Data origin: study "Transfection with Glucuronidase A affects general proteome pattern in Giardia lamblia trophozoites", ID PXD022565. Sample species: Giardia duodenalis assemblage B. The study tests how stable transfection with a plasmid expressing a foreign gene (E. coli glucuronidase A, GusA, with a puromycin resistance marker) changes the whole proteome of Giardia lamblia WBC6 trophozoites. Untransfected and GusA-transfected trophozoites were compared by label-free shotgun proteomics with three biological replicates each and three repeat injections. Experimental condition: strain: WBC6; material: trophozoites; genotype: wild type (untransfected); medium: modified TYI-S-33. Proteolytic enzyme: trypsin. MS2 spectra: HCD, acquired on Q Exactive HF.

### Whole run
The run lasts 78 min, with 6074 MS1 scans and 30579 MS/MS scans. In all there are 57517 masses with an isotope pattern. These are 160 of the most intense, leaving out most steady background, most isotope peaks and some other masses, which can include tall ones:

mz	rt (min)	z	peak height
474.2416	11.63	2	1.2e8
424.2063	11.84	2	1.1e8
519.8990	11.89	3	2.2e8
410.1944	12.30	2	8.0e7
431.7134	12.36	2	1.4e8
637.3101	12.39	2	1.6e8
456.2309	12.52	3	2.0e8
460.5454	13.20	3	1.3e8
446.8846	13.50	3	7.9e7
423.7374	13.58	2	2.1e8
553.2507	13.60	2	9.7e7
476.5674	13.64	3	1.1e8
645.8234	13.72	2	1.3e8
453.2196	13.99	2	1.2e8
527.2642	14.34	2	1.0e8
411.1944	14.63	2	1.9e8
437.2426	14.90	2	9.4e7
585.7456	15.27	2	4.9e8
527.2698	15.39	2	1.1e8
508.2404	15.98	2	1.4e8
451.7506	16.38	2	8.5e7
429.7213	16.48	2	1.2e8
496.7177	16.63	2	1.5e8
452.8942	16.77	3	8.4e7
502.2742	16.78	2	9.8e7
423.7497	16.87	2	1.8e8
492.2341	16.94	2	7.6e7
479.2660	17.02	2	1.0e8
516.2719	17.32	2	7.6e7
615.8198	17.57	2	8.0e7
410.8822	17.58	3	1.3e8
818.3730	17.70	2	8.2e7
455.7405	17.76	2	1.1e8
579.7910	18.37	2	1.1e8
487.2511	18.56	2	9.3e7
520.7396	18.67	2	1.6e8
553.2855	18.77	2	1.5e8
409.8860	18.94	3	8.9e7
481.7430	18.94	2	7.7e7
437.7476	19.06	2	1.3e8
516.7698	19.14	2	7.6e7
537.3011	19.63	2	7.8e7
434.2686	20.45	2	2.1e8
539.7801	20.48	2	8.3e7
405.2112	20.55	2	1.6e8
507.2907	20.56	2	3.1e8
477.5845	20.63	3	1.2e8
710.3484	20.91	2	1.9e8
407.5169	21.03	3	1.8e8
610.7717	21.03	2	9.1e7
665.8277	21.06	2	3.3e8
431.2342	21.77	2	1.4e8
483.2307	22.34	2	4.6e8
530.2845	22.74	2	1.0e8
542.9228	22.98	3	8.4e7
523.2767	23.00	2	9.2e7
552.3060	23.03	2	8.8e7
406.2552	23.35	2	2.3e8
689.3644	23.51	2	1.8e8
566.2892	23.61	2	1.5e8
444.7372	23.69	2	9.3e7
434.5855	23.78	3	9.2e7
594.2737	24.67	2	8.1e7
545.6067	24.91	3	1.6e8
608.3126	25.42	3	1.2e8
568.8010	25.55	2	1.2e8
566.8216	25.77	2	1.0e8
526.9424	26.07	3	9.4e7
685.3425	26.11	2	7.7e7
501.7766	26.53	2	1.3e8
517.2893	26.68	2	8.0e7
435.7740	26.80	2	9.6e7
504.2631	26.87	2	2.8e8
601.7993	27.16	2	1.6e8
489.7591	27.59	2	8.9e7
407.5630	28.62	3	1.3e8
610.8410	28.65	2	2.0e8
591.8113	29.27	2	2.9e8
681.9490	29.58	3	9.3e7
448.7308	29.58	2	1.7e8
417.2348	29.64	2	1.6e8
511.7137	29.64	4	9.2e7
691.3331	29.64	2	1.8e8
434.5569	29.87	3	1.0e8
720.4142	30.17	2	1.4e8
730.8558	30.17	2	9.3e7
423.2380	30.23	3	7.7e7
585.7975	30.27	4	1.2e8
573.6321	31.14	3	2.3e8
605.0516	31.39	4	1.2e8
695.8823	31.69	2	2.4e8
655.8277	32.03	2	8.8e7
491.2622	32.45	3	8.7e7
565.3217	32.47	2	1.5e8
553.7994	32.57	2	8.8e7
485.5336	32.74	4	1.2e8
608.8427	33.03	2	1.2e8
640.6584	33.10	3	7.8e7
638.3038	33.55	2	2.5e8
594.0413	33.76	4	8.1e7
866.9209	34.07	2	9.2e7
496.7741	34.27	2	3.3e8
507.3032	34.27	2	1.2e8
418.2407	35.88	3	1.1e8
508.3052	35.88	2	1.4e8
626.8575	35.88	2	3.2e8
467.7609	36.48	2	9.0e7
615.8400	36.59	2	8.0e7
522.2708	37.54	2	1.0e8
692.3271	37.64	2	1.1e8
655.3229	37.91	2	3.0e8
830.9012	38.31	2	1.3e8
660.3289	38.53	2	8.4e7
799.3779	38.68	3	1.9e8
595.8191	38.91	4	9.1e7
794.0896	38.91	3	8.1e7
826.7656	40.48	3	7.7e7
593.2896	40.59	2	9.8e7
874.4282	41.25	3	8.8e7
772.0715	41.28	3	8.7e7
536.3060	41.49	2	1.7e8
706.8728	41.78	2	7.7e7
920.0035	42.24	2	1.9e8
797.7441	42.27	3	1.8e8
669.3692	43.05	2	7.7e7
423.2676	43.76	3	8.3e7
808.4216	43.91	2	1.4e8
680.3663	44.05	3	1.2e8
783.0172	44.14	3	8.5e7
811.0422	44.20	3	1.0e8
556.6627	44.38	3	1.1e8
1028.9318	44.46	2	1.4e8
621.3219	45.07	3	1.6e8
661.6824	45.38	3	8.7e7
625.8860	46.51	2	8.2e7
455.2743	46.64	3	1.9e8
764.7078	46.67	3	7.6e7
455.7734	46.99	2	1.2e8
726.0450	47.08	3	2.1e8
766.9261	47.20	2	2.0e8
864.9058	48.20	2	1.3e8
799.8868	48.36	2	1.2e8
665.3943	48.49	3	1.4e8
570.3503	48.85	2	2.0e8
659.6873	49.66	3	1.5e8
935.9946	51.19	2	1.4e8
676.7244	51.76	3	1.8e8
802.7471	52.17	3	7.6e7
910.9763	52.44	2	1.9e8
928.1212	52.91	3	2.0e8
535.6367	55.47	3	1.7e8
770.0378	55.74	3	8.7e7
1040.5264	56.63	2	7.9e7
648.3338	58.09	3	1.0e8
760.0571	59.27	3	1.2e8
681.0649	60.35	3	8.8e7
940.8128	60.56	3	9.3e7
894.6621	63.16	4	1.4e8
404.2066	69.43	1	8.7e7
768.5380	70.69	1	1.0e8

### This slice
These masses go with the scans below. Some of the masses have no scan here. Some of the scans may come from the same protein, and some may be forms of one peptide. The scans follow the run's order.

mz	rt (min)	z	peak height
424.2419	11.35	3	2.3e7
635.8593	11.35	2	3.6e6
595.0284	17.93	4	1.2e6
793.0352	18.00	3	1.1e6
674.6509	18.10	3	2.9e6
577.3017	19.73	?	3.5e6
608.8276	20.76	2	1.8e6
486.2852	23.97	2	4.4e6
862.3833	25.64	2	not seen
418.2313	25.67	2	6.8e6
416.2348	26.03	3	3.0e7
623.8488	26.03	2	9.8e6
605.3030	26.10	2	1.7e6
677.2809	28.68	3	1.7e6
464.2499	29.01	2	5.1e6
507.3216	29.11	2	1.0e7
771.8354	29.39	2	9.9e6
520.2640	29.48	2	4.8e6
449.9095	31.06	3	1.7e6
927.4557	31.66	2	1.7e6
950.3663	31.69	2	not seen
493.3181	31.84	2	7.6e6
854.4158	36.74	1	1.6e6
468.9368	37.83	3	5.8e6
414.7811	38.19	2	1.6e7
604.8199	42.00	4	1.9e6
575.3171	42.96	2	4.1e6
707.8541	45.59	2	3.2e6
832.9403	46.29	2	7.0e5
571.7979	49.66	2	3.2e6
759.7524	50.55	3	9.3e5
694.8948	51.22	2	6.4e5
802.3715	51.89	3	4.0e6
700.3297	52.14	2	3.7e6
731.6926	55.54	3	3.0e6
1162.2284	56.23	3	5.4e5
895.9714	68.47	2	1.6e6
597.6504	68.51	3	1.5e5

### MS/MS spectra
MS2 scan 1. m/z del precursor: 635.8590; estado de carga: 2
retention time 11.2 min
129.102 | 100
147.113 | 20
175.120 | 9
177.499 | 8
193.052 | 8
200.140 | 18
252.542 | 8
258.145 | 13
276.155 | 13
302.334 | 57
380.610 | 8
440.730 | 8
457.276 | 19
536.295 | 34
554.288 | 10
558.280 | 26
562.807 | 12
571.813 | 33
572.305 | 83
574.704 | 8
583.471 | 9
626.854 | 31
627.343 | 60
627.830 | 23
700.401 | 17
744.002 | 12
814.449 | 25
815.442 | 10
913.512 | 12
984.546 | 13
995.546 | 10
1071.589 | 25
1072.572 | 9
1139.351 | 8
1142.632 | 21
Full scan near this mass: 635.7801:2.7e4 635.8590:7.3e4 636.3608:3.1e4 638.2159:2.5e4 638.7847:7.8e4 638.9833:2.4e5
Interpreted peaks:
129.10: y1-H2O
147.11: y1
200.14: b2
258.15: y2-H2O
276.16: y2
457.28: b5
536.30: y10²⁺
554.29: b6-NH3
562.81: b11²⁺
571.81: y11²⁺
572.31: y5
626.85: parent-H2O²⁺
627.34: parent-NH3²⁺
700.40: y6
814.45: y7
913.51: y8
984.55: y9
1071.59: y10
1142.63: y11
Interpretation: KASAVNKPAQEK - 99%

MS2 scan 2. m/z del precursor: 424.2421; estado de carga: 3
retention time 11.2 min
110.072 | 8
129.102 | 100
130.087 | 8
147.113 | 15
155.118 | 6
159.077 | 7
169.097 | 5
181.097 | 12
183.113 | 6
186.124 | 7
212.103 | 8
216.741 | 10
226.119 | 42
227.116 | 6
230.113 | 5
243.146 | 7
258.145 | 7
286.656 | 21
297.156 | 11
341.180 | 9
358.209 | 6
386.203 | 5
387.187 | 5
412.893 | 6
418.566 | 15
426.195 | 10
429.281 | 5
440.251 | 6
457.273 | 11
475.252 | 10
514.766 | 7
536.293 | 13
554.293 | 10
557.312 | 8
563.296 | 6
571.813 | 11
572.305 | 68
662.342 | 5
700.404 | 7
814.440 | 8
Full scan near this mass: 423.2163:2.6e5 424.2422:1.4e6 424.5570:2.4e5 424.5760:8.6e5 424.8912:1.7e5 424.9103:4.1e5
The same neutral mass as scan 1, at another charge and at about the same time. The peaks in common include scan 1's b5, y1, y5, y6, y7, y10²⁺ and y11²⁺.
Interpreted peaks:
129.10: y1-H2O
130.09: y1-NH3
147.11: y1
159.08: internal-AS
169.10: internal-PA
183.11: b2-NH3
212.10: internal-ASA-H2O
230.11: internal-ASA
243.15: internal-NK
258.15: y2-H2O
286.66: y5²⁺
297.16: internal-PAQ
341.18: b4-NH3
358.21: b4
386.20: y3-H2O
387.19: y3-NH3
418.57: parent-NH3³⁺
426.20: internal-PAQE
429.28: a5
440.25: b5-NH3
457.27: b5
475.25: y4
536.29: y10²⁺
554.29: b6-NH3
563.30: y11-NH3²⁺
571.81: y11²⁺
572.31: y5
700.40: y6
814.44: y7
Interpretation: KASAVNKPAQEK - 99%

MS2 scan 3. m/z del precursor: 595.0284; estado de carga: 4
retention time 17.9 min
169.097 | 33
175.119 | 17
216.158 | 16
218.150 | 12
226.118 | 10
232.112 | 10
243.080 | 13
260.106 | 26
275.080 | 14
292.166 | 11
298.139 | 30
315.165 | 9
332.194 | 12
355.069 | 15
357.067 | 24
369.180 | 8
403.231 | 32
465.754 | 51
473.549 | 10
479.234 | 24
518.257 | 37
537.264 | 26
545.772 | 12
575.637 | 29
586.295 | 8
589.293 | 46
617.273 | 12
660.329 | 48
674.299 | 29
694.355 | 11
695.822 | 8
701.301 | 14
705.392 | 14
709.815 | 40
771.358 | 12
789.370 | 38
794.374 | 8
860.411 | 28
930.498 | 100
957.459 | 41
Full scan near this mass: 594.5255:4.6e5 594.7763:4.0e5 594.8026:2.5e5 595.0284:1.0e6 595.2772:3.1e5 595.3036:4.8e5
Interpreted peaks:
169.10: internal-AP
218.15: y2
275.08: internal-C(+57.02)N
292.17: b2
298.14: internal-PAE
315.17: y3-NH3
332.19: y3
369.18: internal-APAE
403.23: y4
473.55: b12³⁺
479.23: y10²⁺
518.26: y5
537.26: b9²⁺
589.29: y6
617.27: b10²⁺
660.33: y7
674.30: b11²⁺
701.30: b12-NH3²⁺
709.82: b12²⁺
771.36: y8-H2O
789.37: y8
860.41: y9
957.46: y10
Interpretation: YKGVVHC(+57.02)TQC(+57.02)NAPAEAADANAK as its M+2 isotope - 99%

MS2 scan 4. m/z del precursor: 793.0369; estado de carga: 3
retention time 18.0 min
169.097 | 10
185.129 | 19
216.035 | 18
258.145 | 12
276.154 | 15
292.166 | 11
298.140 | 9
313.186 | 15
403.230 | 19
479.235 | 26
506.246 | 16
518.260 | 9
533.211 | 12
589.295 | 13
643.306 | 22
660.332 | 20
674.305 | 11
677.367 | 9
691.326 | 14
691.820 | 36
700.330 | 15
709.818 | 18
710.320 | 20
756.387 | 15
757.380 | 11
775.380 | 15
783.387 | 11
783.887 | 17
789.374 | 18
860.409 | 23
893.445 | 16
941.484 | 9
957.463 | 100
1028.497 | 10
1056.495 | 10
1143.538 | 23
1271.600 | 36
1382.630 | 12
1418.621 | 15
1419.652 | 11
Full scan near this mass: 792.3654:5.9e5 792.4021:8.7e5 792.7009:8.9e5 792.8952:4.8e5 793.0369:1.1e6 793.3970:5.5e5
Interpreted peaks:
169.10: internal-AP
292.17: b2
298.14: internal-PAE
403.23: y4
479.24: y10²⁺
506.25: y11-NH3²⁺
518.26: y5
589.30: y6
643.31: y7-NH3
660.33: y7
674.31: b11²⁺
709.82: b12²⁺
710.32: b12²⁺ 13C
789.37: y8
860.41: y9
957.46: y10
1028.50: y11
1056.50: b9-NH3
1418.62: b12
Interpretation: YKGVVHC(+57.02)TQC(+57.02)NAPAEAADANAK as its M+2 isotope - 90%

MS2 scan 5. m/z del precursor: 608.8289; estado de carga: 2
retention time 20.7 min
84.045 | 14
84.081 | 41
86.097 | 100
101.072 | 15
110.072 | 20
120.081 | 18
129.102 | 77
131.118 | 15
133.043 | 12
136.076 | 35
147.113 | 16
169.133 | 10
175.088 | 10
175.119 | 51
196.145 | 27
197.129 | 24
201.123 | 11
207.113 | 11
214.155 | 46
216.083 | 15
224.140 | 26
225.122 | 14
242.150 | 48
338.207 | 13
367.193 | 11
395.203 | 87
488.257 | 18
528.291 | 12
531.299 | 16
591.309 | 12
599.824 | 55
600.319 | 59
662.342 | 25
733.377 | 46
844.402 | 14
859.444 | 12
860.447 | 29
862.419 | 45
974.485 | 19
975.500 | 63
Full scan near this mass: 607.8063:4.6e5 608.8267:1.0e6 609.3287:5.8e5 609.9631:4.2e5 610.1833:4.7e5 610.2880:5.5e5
Interpreted peaks:
84.05: Imm-E-H2O
84.08: Imm-K-NH3
86.10: Imm-L/I
101.07: a1
175.12: y1
214.16: a2
224.14: b2-H2O
225.12: b2-NH3
242.15: b2
338.21: b3-NH3
367.19: y6²⁺
488.26: y8²⁺
531.30: y4
599.82: parent-H2O²⁺
600.32: parent-NH3²⁺
662.34: y5
733.38: y6
844.40: y7-H2O
862.42: y7
975.50: y8
Interpretation: QLLEAMNNKR - 99%
From: Actin related protein (QR46_1617, A0A132NWD9)

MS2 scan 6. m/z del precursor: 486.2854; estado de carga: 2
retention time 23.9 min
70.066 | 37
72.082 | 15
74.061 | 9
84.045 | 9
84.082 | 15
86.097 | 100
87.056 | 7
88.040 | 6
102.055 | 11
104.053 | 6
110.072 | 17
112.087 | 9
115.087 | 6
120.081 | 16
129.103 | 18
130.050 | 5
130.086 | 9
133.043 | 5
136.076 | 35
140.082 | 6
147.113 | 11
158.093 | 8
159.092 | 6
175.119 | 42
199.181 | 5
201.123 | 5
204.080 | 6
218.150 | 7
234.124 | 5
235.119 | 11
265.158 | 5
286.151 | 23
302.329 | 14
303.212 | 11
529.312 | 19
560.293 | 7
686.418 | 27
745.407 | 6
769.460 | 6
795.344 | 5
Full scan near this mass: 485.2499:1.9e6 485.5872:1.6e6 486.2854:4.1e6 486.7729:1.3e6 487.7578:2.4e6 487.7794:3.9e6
Interpreted peaks:
70.07: Imm-P
74.06: Imm-T
86.10: Imm-L/I
102.06: a1
112.09: Imm-R-NH3
130.05: b1
158.09: y1-NH3
175.12: y1
201.12: internal-SL
286.15: b2
686.42: y6
Interpretation: (+42.01)-SRPLTSLR - 90%
From: Actin related protein (QR46_1617, A0A132NWD9)

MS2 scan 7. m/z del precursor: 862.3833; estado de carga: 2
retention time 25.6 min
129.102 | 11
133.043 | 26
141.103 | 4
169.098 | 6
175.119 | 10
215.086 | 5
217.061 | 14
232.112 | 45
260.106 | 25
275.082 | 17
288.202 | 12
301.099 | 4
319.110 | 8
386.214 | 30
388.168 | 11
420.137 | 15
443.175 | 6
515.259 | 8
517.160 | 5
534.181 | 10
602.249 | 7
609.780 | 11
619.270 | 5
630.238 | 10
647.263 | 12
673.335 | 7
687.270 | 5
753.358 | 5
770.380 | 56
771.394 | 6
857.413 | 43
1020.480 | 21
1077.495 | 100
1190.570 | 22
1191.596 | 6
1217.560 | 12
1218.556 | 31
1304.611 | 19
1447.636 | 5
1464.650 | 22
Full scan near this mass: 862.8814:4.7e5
Interpreted peaks:
133.04: a1
175.12: y1
232.11: a2
260.11: b2
275.08: internal-C(+57.02)N
386.21: y3
388.17: internal-C(+57.02)NL
420.14: b3
515.26: y4
517.16: b4-NH3
534.18: b4
619.27: a5
630.24: b5-NH3
647.26: b5
673.34: y6
687.27: b6-NH3
753.36: y7-NH3
770.38: y7
857.41: y8
1020.48: y9
1077.50: y10
1190.57: y11
1304.61: y12
1447.64: y13-NH3
1464.65: y13
Interpretation: C(+57.02)VC(+57.02)NLGYSPGTEPNR - 99%

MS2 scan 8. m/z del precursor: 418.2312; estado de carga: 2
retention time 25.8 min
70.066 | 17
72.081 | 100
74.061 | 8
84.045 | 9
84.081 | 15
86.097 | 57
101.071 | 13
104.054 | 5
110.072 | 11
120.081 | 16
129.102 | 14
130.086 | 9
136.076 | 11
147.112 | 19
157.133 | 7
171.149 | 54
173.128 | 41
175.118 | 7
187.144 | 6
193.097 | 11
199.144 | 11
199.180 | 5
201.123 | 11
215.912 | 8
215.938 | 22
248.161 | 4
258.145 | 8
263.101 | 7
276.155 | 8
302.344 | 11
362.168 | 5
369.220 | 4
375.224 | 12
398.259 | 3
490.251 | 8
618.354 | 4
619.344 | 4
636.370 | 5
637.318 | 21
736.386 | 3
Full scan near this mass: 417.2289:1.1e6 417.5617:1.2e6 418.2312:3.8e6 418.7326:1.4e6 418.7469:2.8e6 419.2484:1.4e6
Interpreted peaks:
72.08: Imm-V
84.05: Imm-E-H2O
84.08: Imm-K-NH3
120.08: Imm-F
129.10: y1-H2O
130.09: y1-NH3
147.11: y1
171.15: a2
199.14: b2
258.15: y2-H2O
263.10: internal-FD
276.16: y2
375.22: y3
490.25: y4
637.32: y5
736.39: y6
Interpretation: VVFDVEK - 99%
From: Actin related protein (QR46_1617, A0A132NWD9)

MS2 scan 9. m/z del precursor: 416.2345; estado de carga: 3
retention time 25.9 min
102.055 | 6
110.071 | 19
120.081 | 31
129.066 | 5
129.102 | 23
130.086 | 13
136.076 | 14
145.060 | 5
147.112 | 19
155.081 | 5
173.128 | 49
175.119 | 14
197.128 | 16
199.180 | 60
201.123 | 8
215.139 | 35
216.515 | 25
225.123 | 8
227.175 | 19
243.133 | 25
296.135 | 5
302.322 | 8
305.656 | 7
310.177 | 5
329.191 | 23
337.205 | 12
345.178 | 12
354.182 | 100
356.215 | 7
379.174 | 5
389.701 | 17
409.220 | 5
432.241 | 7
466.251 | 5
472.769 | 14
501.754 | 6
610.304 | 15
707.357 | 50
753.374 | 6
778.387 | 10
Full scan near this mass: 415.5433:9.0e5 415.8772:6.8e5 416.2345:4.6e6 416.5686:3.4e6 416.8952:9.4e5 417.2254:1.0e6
Interpreted peaks:
102.06: Imm-E
110.07: Imm-H
145.06: internal-GS
155.08: internal-PG
175.12: y1
199.18: a2
215.14: internal-LE-CO
225.12: internal-LE-H2O
227.18: b2
243.13: internal-LE
305.66: y6²⁺
329.19: y3
345.18: y7-H2O²⁺
354.18: y7²⁺
356.22: b3
379.17: internal-PGSH
389.70: y8²⁺
466.25: y4
501.75: y10-H2O²⁺
610.30: y6
707.36: y7
778.39: y8
Interpretation: LLELAPGSHPGR - 99%

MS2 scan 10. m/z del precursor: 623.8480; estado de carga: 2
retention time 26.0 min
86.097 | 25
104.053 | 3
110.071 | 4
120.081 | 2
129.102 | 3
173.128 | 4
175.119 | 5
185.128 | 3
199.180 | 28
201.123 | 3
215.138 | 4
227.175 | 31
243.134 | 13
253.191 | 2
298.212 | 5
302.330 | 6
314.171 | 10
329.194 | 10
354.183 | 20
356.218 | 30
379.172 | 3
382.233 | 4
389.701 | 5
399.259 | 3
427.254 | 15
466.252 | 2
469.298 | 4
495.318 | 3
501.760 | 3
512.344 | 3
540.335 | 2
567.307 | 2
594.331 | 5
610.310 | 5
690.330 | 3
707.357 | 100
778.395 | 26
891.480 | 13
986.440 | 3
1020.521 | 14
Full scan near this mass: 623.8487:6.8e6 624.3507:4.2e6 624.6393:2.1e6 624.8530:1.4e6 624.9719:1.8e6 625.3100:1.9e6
Same neutral mass as scan 9, at another charge and at about the same time. Shared peaks include scan 9's y1, y3, y4, y6, y7, y7²⁺, y8 and y8²⁺.
Interpreted peaks:
86.10: Imm-L/I
110.07: Imm-H
175.12: y1
185.13: internal-LA
199.18: a2
215.14: internal-LE-CO
227.18: b2
243.13: internal-LE
314.17: internal-ELA
329.19: y3
354.18: y7²⁺
356.22: b3
379.17: internal-PGSH
389.70: y8²⁺
427.25: internal-LELA
466.25: y4
469.30: b4
501.76: y10-H2O²⁺
512.34: a5
540.34: b5
567.31: y11²⁺
610.31: y6
690.33: y7-NH3
707.36: y7
778.40: y8
891.48: y9
1020.52: y10
Interpretation: LLELAPGSHPGR - 99%

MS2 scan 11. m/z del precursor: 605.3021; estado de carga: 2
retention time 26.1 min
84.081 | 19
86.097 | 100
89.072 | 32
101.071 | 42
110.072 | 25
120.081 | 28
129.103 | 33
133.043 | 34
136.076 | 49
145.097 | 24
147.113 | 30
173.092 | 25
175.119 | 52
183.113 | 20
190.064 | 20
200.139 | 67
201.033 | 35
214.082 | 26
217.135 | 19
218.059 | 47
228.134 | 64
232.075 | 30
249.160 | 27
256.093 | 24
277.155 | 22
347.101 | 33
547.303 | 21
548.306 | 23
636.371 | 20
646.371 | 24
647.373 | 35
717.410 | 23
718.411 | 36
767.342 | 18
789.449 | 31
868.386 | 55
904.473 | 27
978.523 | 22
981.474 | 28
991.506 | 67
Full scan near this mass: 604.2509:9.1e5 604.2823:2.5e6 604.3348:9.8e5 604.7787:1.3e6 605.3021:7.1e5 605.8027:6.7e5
Interpreted peaks:
84.08: Imm-K-NH3
86.10: Imm-L/I
101.07: Imm-Q
129.10: y1-H2O
133.04: Imm-C(cam)
136.08: Imm-Y
147.11: y1
228.13: internal-GIG
232.08: b2
347.10: b3
636.37: y6
978.52: y9
Interpretation: AC(+57.02)DVQGIGVYK - 90%
From: Fe-hydrogenase-1 (QR46_1344, A0A132NX80)

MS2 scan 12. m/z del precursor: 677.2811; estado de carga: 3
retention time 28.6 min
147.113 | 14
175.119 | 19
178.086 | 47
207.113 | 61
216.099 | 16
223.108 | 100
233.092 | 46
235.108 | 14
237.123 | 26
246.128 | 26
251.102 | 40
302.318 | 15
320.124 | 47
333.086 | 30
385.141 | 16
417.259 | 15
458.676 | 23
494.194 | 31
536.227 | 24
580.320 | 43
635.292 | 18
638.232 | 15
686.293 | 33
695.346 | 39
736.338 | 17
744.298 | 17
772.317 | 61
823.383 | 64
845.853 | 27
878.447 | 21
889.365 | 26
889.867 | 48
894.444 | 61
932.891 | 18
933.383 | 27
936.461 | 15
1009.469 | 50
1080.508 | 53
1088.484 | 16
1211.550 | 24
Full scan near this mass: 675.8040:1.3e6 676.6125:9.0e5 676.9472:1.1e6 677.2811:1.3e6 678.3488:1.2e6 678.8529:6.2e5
Interpreted peaks:
147.11: y1
207.11: internal-SF-CO
223.11: a2
233.09: b2-H2O
235.11: internal-SF
251.10: b2
320.12: b3-H2O
333.09: internal-GDC(+57.02)
417.26: y3
580.32: y4
686.29: y11²⁺
695.35: y5
772.32: y13²⁺
845.85: y14²⁺
889.37: y15²⁺
889.87: y15²⁺ 13C
894.44: y7
932.89: y16²⁺
1009.47: y8
1080.51: y9
1211.55: y10
Interpretation: YSSFGDC(+57.02)MADAQDYNRK as its M+2 isotope - 99%
From: Actin related protein (QR46_1617, A0A132NWD9)

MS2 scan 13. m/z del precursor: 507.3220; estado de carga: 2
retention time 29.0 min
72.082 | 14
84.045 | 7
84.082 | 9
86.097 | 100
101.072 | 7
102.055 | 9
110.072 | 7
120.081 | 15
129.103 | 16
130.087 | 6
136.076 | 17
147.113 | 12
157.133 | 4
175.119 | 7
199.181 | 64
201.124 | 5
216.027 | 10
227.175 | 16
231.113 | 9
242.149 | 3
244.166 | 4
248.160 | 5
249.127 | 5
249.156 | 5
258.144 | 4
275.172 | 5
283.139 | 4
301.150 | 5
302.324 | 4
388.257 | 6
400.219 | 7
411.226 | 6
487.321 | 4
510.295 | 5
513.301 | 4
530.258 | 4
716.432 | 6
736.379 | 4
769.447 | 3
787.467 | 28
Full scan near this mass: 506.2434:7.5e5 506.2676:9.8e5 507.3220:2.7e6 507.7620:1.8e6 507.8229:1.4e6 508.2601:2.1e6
Interpreted peaks:
72.08: Imm-V
84.05: Imm-Q-NH3
84.08: Imm-K-NH3
86.10: Imm-L/I
101.07: Imm-Q
129.10: y1-H2O
130.09: y1-NH3
147.11: y1
199.18: a2
227.18: b2
242.15: internal-LQ
244.17: y4²⁺
258.14: y2-NH3
275.17: y2
283.14: internal-ATQ-H2O
301.15: internal-ATQ
388.26: y3
400.22: internal-ATQV
487.32: y4
510.30: b5-NH3
716.43: y6
787.47: y7
Interpretation: LIATQVLQK - 99%
From: Actin related protein (QR46_1617, A0A132NWD9)

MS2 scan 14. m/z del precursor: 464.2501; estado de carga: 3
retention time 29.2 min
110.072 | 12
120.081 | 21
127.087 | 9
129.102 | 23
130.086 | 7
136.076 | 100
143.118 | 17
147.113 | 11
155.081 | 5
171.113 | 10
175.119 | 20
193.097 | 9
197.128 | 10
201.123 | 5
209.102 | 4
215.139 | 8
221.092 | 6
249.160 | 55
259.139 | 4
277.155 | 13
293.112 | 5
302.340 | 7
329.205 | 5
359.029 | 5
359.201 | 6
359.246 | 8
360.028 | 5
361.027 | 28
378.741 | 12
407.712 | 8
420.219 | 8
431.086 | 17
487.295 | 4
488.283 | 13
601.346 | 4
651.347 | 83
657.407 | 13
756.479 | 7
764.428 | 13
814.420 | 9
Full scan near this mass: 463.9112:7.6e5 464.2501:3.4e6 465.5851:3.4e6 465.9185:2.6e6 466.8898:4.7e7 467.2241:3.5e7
Interpreted peaks: no ion series assigned
Interpretation: unknown

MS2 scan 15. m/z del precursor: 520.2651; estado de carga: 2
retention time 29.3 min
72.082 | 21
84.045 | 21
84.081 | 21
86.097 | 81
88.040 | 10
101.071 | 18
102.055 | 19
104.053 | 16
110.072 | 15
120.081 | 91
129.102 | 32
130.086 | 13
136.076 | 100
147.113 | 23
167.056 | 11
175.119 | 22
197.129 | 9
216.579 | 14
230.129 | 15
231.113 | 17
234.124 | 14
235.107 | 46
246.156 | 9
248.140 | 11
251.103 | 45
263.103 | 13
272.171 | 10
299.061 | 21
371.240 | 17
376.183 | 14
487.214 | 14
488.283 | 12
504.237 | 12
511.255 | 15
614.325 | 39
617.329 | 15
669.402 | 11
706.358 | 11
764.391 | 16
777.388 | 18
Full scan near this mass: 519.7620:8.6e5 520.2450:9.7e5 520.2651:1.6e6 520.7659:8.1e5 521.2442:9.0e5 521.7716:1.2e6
Interpreted peaks:
84.05: Imm-Q-NH3
84.08: Imm-K-NH3
86.10: Imm-L/I
88.04: Imm-D
101.07: a1
120.08: Imm-F
129.10: y1-H2O
130.09: y1-NH3
147.11: y1
248.14: a2
376.18: y3
487.21: y4-NH3
504.24: y4
511.26: parent-H2O²⁺
617.33: y5
764.39: y6
Interpretation: QFFLQNDK - 99%
From: Actin related protein (QR46_1617, A0A132NWD9)

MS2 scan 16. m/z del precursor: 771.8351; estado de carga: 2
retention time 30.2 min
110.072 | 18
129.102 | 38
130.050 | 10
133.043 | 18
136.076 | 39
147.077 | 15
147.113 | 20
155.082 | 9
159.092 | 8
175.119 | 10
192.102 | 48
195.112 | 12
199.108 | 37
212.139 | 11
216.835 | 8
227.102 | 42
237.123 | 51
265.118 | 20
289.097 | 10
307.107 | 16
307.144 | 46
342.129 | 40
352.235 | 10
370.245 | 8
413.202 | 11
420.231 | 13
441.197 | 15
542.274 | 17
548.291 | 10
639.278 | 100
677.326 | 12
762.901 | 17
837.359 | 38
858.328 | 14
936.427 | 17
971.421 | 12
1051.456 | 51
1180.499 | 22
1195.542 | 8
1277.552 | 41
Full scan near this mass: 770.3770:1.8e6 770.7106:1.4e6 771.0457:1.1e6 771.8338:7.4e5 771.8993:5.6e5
Interpreted peaks: no ion series assigned
Interpretation: no peptide assigned
A peptide near this m/z would explain some peaks: YTPEDVC(+57.02)EQIC(+57.02)K (2+, m/z 771.33): y1 147.11, b2 265.12, y2 307.14, y3 420.23, y5 677.33, y6 837.36, y7 936.43, y8 1051.46, y9 1180.50, y10 1277.55

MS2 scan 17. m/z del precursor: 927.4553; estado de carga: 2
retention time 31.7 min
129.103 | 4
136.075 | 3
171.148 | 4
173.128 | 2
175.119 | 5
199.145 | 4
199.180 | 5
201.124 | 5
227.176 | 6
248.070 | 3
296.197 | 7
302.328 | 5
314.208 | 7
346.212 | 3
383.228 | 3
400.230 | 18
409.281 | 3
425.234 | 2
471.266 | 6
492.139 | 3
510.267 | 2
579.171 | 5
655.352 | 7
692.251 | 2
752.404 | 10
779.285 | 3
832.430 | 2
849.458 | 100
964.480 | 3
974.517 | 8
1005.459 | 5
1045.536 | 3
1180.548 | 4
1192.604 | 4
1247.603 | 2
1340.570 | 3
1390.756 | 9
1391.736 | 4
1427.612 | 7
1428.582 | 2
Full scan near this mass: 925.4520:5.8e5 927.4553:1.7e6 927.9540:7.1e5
Interpreted peaks:
173.13: internal-LS-CO
175.12: y1
199.18: a2
201.12: internal-LS
227.18: b2
248.07: internal-SC(+57.02)
296.20: b3-H2O
314.21: b3
400.23: y3
409.28: b4-H2O
425.23: y8²⁺
471.27: y4
492.14: internal-C(+57.02)SED
655.35: y6
752.40: y7
832.43: y8-NH3
849.46: y8
964.48: y9
1005.46: b9
1180.55: y11
1340.57: y12
1427.61: y13
Interpretation: LLSLSC(+57.02)SEDPPPSAPQR - 99%

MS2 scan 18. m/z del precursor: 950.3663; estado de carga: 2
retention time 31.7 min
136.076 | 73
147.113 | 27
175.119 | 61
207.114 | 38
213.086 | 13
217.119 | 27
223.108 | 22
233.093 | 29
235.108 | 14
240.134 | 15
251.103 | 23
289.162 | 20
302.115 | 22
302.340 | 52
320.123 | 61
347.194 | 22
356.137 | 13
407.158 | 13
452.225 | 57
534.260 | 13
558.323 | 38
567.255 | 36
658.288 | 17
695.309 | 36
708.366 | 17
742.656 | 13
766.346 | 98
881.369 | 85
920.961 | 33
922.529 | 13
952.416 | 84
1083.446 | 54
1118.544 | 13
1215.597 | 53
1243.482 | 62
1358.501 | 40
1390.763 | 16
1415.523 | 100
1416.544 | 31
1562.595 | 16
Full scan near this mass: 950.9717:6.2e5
Interpreted peaks:
136.08: Imm-Y
175.12: y1
207.11: internal-SF-CO
223.11: a2
233.09: b2-H2O
235.11: internal-SF
251.10: b2
289.16: y2
320.12: b3-H2O
407.16: internal-QDY
452.23: y3
567.26: y4
695.31: y5
766.35: y6
881.37: y7
952.42: y8
1083.45: y9
1243.48: y10
1358.50: y11
1415.52: y12
1562.60: y13
Interpretation: YSSFGDC(+57.02)MADAQDYNR - 99%
From: Actin related protein (QR46_1617, A0A132NWD9)

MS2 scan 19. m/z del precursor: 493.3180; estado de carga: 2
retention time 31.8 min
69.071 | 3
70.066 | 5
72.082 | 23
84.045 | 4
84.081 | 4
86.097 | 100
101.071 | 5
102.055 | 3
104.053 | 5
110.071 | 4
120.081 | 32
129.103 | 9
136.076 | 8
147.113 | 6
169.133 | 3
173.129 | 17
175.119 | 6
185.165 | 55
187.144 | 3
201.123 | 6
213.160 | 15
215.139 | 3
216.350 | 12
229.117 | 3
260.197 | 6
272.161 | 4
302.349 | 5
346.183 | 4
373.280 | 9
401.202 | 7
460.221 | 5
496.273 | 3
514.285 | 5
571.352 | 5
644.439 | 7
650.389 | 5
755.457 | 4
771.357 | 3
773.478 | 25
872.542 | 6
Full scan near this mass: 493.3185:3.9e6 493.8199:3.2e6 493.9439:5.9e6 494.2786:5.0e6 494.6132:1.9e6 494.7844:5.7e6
Interpreted peaks:
72.08: Imm-V
84.05: Imm-E-H2O
84.08: Imm-K-NH3
86.10: Imm-L/I
102.06: Imm-E
129.10: y1-H2O
147.11: y1
185.17: a2
201.12: internal-VE-CO
213.16: b2
229.12: internal-VE
260.20: y2
272.16: internal-TAV
373.28: y3
401.20: internal-VETA
496.27: b5-H2O
514.29: b5
644.44: y6
755.46: y7-H2O
773.48: y7
872.54: y8
Interpretation: IVETAVILK - 99%
From: Uncharacterized protein (QR46_0163, A0A132P0I4)

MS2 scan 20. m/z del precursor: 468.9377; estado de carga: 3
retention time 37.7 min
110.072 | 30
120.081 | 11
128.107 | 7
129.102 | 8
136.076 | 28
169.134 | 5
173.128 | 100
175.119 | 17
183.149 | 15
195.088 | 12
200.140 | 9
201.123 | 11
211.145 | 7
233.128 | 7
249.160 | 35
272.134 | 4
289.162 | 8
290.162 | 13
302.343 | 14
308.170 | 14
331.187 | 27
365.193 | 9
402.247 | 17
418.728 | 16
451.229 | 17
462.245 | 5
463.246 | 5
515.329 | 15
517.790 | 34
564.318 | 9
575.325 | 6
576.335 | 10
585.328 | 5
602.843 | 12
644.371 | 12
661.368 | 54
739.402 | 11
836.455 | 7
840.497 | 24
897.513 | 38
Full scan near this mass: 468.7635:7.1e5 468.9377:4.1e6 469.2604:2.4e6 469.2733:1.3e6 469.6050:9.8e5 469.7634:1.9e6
Interpreted peaks:
110.07: Imm-H
173.13: a2
175.12: y1
195.09: internal-HG
201.12: b2
272.13: y2-NH3
289.16: y2
308.17: internal-GIH
365.19: internal-GIHG
402.25: y3
515.33: y4
517.79: y9²⁺
602.84: y11²⁺
644.37: y5
840.50: y7
897.51: y8
Interpretation: SIGIHGPVELLNR - 99%
From: Actin related protein (QR46_1617, A0A132NWD9)

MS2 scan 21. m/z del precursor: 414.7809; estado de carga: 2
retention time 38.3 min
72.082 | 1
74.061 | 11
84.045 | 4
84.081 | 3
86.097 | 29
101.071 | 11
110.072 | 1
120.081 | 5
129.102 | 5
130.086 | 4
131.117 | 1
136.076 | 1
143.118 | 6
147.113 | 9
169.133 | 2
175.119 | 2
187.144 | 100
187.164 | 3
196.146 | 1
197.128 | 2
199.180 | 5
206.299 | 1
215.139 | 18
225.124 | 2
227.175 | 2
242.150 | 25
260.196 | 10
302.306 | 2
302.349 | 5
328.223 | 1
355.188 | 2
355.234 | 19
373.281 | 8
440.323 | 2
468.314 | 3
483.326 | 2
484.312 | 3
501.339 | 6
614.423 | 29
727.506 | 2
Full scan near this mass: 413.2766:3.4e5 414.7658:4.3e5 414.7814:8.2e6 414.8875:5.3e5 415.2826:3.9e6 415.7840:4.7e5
Interpreted peaks:
74.06: a1
84.05: Imm-Q-NH3
84.08: Imm-K-NH3
86.10: Imm-L/I
101.07: Imm-Q
129.10: y1-H2O
130.09: y1-NH3
147.11: y1
187.14: a2
197.13: b2-H2O
199.18: internal-LL-CO
215.14: b2
227.18: internal-LL
242.15: internal-LQ
260.20: y2
328.22: b3
355.23: internal-LLQ
373.28: y3
483.33: y4-H2O
484.31: y4-NH3
501.34: y4
614.42: y5
727.51: y6
Interpretation: TLLQIIK - 99%

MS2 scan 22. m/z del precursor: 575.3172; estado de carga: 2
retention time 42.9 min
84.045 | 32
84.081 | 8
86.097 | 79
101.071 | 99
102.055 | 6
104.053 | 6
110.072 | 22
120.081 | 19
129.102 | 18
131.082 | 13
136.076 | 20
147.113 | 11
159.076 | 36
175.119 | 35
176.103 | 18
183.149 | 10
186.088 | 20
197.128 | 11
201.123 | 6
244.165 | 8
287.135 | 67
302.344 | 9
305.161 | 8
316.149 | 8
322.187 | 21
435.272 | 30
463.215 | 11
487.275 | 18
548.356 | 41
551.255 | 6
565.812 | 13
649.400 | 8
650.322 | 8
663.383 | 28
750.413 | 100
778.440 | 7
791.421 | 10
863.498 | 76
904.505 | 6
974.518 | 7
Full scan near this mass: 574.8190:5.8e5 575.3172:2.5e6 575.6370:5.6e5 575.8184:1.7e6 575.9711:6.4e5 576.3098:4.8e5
Interpreted peaks:
84.05: Imm-Q-NH3
86.10: Imm-L/I
101.07: Imm-Q
120.08: Imm-F
131.08: a2
159.08: b2
175.12: y1
186.09: internal-GQ
201.12: internal-LS
287.14: b3
305.16: y2-NH3
316.15: internal-LSD
322.19: y2
435.27: y3
487.28: y8-H2O²⁺
548.36: y4
663.38: y5
750.41: y6
863.50: y7
Interpretation: TGQLSDILFR - 99%
From: Actin related protein (QR46_1617, A0A132NWD9)

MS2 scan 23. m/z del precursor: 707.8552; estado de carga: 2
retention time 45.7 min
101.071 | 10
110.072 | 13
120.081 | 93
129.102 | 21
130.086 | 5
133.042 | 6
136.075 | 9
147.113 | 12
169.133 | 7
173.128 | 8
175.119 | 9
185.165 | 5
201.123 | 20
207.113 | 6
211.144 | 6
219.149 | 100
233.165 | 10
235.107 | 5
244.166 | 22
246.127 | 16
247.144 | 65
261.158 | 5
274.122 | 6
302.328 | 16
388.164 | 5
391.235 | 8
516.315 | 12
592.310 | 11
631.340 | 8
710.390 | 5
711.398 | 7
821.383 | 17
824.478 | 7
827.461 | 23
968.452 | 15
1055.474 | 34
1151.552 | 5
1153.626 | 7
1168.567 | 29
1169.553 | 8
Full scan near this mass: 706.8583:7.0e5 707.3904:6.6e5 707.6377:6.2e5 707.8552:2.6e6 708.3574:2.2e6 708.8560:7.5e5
Interpreted peaks:
120.08: Imm-F
129.10: y1-H2O
130.09: y1-NH3
147.11: y1
173.13: internal-LS-CO
201.12: internal-LS
207.11: internal-SF-CO
219.15: a2
235.11: internal-SF
244.17: y2
247.14: b2
391.24: y3
592.31: y5
821.38: y7
968.45: y8
1055.47: y9
1168.57: y10
Interpretation: FVLSFNDSNFPK - 99%

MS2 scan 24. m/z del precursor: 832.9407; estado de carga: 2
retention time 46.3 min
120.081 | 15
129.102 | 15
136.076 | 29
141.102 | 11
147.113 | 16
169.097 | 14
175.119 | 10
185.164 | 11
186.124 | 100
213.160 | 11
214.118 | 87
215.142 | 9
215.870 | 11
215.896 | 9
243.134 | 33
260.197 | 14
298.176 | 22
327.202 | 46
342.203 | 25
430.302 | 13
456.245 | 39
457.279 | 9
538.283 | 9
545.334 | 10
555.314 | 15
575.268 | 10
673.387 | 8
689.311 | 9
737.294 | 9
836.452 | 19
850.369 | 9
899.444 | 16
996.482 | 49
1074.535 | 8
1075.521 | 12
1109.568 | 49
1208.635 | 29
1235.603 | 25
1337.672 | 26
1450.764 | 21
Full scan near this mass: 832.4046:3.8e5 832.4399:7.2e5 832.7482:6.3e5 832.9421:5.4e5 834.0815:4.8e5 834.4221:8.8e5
Interpreted peaks:
129.10: y1-H2O
136.08: Imm-Y
147.11: y1
185.16: internal-VL-CO
186.12: a2
213.16: internal-VL
214.12: b2
243.13: internal-LE
260.20: y2
327.20: b3
342.20: internal-VLE
430.30: y4
456.25: b4
538.28: b5-NH3
545.33: y5
555.31: b5
673.39: y6
836.45: y7
996.48: y8
1109.57: y9
1208.64: y10
1337.67: y11
1450.76: y12
Interpretation: NVLEVIC(+57.02)YQDAVIK as its M+1 isotope - 99%

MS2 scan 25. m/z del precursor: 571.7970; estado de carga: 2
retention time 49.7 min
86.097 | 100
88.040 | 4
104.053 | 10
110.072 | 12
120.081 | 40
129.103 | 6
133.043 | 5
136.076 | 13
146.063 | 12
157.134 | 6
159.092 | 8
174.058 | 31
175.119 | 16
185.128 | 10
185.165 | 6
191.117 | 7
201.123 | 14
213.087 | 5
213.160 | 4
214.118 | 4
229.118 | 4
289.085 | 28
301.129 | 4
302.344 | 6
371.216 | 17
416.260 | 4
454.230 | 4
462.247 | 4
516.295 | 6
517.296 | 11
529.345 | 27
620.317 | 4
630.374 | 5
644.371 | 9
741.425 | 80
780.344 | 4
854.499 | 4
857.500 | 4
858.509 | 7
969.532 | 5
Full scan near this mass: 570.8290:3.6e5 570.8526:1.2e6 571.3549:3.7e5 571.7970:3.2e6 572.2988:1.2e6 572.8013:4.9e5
Interpreted peaks:
86.10: Imm-L/I
88.04: Imm-D
104.05: Imm-M
146.06: a1
174.06: b1
175.12: y1
201.12: internal-DL-CO
213.09: internal-PD
229.12: internal-DL
289.09: b2
371.22: y6²⁺
416.26: y3
454.23: internal-PDIQ
529.35: y4
644.37: y5
741.43: y6
969.53: y8
Interpretation: (+42.01)-MDLPDIQLR - 99%
From: Uncharacterized protein (QR46_0163, A0A132P0I4)

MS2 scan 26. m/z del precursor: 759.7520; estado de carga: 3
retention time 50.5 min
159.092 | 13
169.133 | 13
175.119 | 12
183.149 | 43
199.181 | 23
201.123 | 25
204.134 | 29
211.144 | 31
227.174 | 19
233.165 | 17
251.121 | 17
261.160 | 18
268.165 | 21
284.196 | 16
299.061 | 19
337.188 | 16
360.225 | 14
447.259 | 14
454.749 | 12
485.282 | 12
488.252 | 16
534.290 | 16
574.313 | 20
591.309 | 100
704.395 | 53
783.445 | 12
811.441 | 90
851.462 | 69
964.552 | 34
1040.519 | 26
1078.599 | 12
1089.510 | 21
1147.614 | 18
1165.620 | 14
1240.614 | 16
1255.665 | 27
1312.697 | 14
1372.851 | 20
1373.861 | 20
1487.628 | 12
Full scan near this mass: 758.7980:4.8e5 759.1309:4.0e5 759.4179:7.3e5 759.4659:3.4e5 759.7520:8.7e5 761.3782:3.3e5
Interpreted peaks:
183.15: internal-PL-CO
201.12: internal-LS
204.13: y2
211.14: internal-PL
233.17: internal-FL-CO
261.16: internal-FL
268.17: internal-PLG
360.23: y4
447.26: y5
454.75: b9²⁺
485.28: b5
534.29: y6
574.31: b12-H2O²⁺
591.31: y7
704.40: y8
783.45: a8
811.44: b8
851.46: y9
964.55: y10
1078.60: b11
1147.61: b12-H2O
1165.62: b12
1255.67: y13
1312.70: b13
Interpretation: AGLSRPTQPLGSFLFLGSSGVGK as its M+1 isotope - 99%
From: Putative AAA domain protein (QR46_2609, A0A132NTG7)

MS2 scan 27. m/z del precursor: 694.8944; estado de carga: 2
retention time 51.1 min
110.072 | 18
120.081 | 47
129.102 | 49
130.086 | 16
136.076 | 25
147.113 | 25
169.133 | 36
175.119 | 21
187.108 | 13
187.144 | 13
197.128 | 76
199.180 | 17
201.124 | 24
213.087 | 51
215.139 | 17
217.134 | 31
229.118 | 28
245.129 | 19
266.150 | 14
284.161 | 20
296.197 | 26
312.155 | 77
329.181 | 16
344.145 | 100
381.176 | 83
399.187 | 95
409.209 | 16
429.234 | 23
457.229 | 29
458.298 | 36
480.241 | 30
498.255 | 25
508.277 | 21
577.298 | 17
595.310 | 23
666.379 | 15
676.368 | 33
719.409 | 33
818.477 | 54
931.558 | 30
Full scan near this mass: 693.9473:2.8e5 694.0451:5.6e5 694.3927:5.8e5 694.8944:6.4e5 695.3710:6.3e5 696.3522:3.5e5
Interpreted peaks:
120.08: Imm-F
129.10: y1-H2O
130.09: y1-NH3
147.11: y1
201.12: a2
229.12: b2
344.15: b3
429.23: a4
457.23: b4
458.30: y4
719.41: y6
818.48: y7
931.56: y8
Interpretation: LDDLIVFNPLTK as its M+1 isotope - 99%
From: Putative AAA domain protein (QR46_2609, A0A132NTG7)

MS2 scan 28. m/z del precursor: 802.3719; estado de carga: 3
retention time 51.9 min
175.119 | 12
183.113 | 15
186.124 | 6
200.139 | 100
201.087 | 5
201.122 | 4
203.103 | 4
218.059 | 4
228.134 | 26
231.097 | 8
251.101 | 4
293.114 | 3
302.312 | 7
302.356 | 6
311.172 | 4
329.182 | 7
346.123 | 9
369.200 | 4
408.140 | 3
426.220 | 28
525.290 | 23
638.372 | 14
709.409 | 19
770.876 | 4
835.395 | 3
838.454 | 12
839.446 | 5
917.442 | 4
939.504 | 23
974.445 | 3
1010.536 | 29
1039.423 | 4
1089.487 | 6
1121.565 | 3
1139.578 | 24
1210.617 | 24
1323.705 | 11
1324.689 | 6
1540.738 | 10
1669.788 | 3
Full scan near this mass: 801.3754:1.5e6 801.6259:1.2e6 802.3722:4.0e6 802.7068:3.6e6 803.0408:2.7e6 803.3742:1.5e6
Interpreted peaks:
175.12: y1
200.14: a2
201.09: internal-AE
203.10: internal-TE-CO
218.06: internal-GC(+57.02)
228.13: b2
231.10: internal-TE
293.11: internal-YE
311.17: b3-H2O
329.18: b3
346.12: internal-TED
369.20: y3
408.14: internal-EDY
426.22: y4
525.29: y5
638.37: y6
709.41: y7
770.88: y15²⁺
835.40: y16²⁺
838.45: y8
939.50: y9
974.45: y18²⁺
1010.54: y10
1089.49: y20²⁺
1121.57: y11-H2O
1139.58: y11
1210.62: y12
1323.71: y13
1540.74: y15
1669.79: y16
Interpretation: NITEDYEGC(+57.02)LAEATEAIVGGHR - 99%
From: Actin related protein (QR46_1617, A0A132NWD9)

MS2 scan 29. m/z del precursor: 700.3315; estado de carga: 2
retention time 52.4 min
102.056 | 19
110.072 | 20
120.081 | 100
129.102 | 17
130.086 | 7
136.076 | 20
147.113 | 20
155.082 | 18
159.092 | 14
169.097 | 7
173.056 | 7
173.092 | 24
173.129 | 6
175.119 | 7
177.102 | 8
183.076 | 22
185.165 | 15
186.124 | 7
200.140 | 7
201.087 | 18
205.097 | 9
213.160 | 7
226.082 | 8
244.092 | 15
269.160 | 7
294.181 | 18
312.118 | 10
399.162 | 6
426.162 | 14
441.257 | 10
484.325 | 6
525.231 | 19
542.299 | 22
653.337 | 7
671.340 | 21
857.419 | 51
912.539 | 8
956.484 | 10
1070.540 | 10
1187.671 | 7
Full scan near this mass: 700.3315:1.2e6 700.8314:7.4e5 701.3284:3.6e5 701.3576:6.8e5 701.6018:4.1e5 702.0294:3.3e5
Interpreted peaks:
102.06: a1
120.08: Imm-F
129.10: y1-H2O
130.09: y1-NH3
147.11: y1
159.09: Imm-W
173.09: a2
183.08: b2-H2O
201.09: b2
226.08: internal-EN-H2O
244.09: internal-EN
294.18: y2
312.12: b3-H2O
426.16: b4-H2O
525.23: b5-H2O
542.30: y4
671.34: y5
857.42: y6
956.48: y7
1070.54: y8
Interpretation: EAENVWETFFK - 99%

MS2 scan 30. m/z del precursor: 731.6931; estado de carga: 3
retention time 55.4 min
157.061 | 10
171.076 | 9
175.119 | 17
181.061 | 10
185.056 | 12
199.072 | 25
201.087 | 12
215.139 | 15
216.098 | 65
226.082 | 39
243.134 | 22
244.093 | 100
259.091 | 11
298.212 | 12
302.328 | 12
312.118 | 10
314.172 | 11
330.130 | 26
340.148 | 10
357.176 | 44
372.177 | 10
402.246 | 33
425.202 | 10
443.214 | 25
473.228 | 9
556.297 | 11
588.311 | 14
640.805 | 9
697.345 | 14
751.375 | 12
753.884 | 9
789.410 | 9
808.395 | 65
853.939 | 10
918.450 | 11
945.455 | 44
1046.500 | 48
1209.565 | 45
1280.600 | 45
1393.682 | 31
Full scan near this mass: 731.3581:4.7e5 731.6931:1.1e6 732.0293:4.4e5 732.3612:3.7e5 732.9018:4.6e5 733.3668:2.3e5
Interpreted peaks:
175.12: y1
201.09: internal-EA
215.14: internal-EL-CO
216.10: a2
226.08: b2-H2O
243.13: internal-EL
244.09: b2
259.09: internal-EE
298.21: internal-AIL
312.12: internal-EEA-H2O
314.17: internal-EAI
330.13: internal-EEA
340.15: b3-NH3
357.18: b3
372.18: internal-ELE
402.25: y3
443.21: internal-LEEA
473.23: y8²⁺
588.31: y5
640.81: y11²⁺
697.35: y12²⁺
751.38: y6
753.88: y13²⁺
789.41: y14²⁺
808.40: y7
918.45: y16²⁺
945.46: y8
1046.50: y9
1209.57: y10
1280.60: y11
1393.68: y12
Interpretation: NELEEAILAYTHGYADNLR as its M+1 isotope - 99%
From: Actin related protein (QR46_1617, A0A132NWD9)

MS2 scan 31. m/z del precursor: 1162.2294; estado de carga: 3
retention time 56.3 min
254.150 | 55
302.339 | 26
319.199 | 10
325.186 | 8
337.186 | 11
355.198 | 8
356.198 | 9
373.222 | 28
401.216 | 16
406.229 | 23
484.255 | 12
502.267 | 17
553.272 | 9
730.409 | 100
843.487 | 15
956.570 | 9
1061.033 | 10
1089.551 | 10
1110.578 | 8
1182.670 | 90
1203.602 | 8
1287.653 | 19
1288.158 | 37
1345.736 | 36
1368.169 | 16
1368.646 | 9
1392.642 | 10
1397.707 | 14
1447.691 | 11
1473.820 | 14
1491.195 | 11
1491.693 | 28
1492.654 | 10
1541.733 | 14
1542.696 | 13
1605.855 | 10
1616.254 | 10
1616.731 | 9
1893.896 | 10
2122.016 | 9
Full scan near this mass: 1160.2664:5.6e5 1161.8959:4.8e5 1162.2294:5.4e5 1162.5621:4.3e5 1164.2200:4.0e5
Interpreted peaks:
254.15: b3
319.20: y3
325.19: internal-PQV
373.22: a4
401.22: b4
406.23: y4
484.26: b5-H2O
502.27: b5
730.41: y7
843.49: y8
956.57: y9
1061.03: y18²⁺
1110.58: y19²⁺
1182.67: y11
1203.60: y20²⁺
1287.65: y22²⁺
1288.16: y22²⁺ 13C
1345.74: y12
1368.65: b23-NH3²⁺
1447.69: y24²⁺
1473.82: y13
1491.20: y25²⁺
1491.69: y25²⁺ 13C
1541.73: y26²⁺
Interpretation: GPVFTSC(+57.02)C(+57.02)PAWVNLC(+57.02)EMKYPELLPQVSTAK as its M+2 isotope - 99%
From: Fe-hydrogenase-1 (QR46_1344, A0A132NX80)

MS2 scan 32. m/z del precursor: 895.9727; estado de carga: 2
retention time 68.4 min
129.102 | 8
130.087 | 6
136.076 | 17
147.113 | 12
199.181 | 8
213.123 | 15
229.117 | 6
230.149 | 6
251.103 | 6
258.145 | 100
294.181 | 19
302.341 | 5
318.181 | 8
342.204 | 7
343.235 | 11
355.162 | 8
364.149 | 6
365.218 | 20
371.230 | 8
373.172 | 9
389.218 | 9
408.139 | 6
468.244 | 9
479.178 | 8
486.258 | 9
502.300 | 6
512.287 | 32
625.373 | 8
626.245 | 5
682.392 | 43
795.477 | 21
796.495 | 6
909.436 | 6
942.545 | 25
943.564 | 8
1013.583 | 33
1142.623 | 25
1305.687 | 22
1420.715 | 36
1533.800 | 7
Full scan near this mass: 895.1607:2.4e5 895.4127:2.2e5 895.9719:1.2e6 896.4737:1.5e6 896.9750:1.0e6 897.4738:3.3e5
Interpreted peaks:
129.10: y1-H2O
130.09: y1-NH3
136.08: Imm-Y
147.11: y1
229.12: internal-ID
230.15: a3
258.15: b3
294.18: y2
318.18: internal-FLG
342.20: internal-LID
343.24: a4
364.15: internal-YEA
365.22: y3
371.23: b4
389.22: internal-AFLG
408.14: internal-DYE
468.24: b5-H2O
479.18: internal-DYEA
486.26: b5
512.29: y4
625.37: y5
682.39: y6
795.48: y7
942.55: y8
1013.58: y9
1142.62: y10
1305.69: y11
1420.72: y12
1533.80: y13
Interpretation: SGLIDYEAFLGLFAFK - 99%
From: Actin related protein (QR46_1617, A0A132NWD9)

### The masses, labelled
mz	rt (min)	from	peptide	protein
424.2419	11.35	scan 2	KASAVNKPAQEK	-
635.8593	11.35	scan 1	KASAVNKPAQEK	-
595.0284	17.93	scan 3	YKGVVHC(+57.02)TQC(+57.02)NAPAEAADANAK as its M+2 isotope	-
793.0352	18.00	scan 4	YKGVVHC(+57.02)TQC(+57.02)NAPAEAADANAK as its M+2 isotope	-
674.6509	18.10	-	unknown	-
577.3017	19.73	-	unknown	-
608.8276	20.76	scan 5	QLLEAMNNKR	Actin related protein (A0A132NWD9)
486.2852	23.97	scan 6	(+42.01)-SRPLTSLR	Actin related protein (A0A132NWD9)
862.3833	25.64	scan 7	C(+57.02)VC(+57.02)NLGYSPGTEPNR	-
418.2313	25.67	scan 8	VVFDVEK	Actin related protein (A0A132NWD9)
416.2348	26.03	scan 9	LLELAPGSHPGR	-
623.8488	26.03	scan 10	LLELAPGSHPGR	-
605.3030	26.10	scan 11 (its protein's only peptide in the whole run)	AC(+57.02)DVQGIGVYK	Fe-hydrogenase-1 (A0A132NX80) (rests on one peptide)
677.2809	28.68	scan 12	YSSFGDC(+57.02)MADAQDYNRK as its M+2 isotope	Actin related protein (A0A132NWD9)
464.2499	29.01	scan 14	unknown	-
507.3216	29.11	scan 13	LIATQVLQK	Actin related protein (A0A132NWD9)
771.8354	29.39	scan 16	unknown	-
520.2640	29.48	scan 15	QFFLQNDK	Actin related protein (A0A132NWD9)
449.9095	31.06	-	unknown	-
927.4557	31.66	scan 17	LLSLSC(+57.02)SEDPPPSAPQR	-
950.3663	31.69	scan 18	YSSFGDC(+57.02)MADAQDYNR	Actin related protein (A0A132NWD9)
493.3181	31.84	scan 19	IVETAVILK	Uncharacterized protein (A0A132P0I4)
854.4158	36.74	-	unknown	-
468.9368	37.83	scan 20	SIGIHGPVELLNR	Actin related protein (A0A132NWD9)
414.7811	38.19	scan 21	TLLQIIK	-
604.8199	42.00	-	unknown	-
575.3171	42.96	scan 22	TGQLSDILFR	Actin related protein (A0A132NWD9)
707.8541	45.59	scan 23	FVLSFNDSNFPK	-
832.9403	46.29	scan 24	NVLEVIC(+57.02)YQDAVIK as its M+1 isotope	-
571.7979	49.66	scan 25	(+42.01)-MDLPDIQLR	Uncharacterized protein (A0A132P0I4)
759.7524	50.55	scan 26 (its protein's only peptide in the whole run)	AGLSRPTQPLGSFLFLGSSGVGK as its M+1 isotope	Putative AAA domain protein (A0A132NTG7) (rests on one peptide)
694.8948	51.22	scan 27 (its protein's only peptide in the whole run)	LDDLIVFNPLTK as its M+1 isotope	Putative AAA domain protein (A0A132NTG7) (rests on one peptide)
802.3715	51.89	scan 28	NITEDYEGC(+57.02)LAEATEAIVGGHR	Actin related protein (A0A132NWD9)
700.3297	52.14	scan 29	EAENVWETFFK	-
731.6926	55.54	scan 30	NELEEAILAYTHGYADNLR as its M+1 isotope	Actin related protein (A0A132NWD9)
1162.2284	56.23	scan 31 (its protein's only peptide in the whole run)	GPVFTSC(+57.02)C(+57.02)PAWVNLC(+57.02)EMKYPELLPQVSTAK as its M+2 isotope	Fe-hydrogenase-1 (A0A132NX80) (rests on one peptide)
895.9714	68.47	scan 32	SGLIDYEAFLGLFAFK	Actin related protein (A0A132NWD9)
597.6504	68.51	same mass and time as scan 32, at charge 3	SGLIDYEAFLGLFAFK	Actin related protein (A0A132NWD9)

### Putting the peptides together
- Scans 5, 6, 8, 12, 13, 15, 18, 20, 22, 28, 30 and 32: 12 peptides of Actin related protein (QR46_1617, A0A132NWD9). These scans cover residues 2-9, 24-50, 53-62, 67-79, 89-104, 210-218, 401-417, 661-670 and 830-858 of its 970 residues.
- Scans 11 and 31: 2 peptides of Fe-hydrogenase-1 (QR46_1344, A0A132NX80). These scans cover residues 41-51 and 174-203 of its 481 residues.
- Scans 19 and 25: 2 peptides of Uncharacterized protein (QR46_0163, A0A132P0I4). These scans cover residues 4-12 and 289-297 of its 304 residues.
- Scans 26 and 27: 2 peptides of Putative AAA domain protein (QR46_2609, A0A132NTG7). These scans cover residues 593-615 and 765-776 of its 872 residues.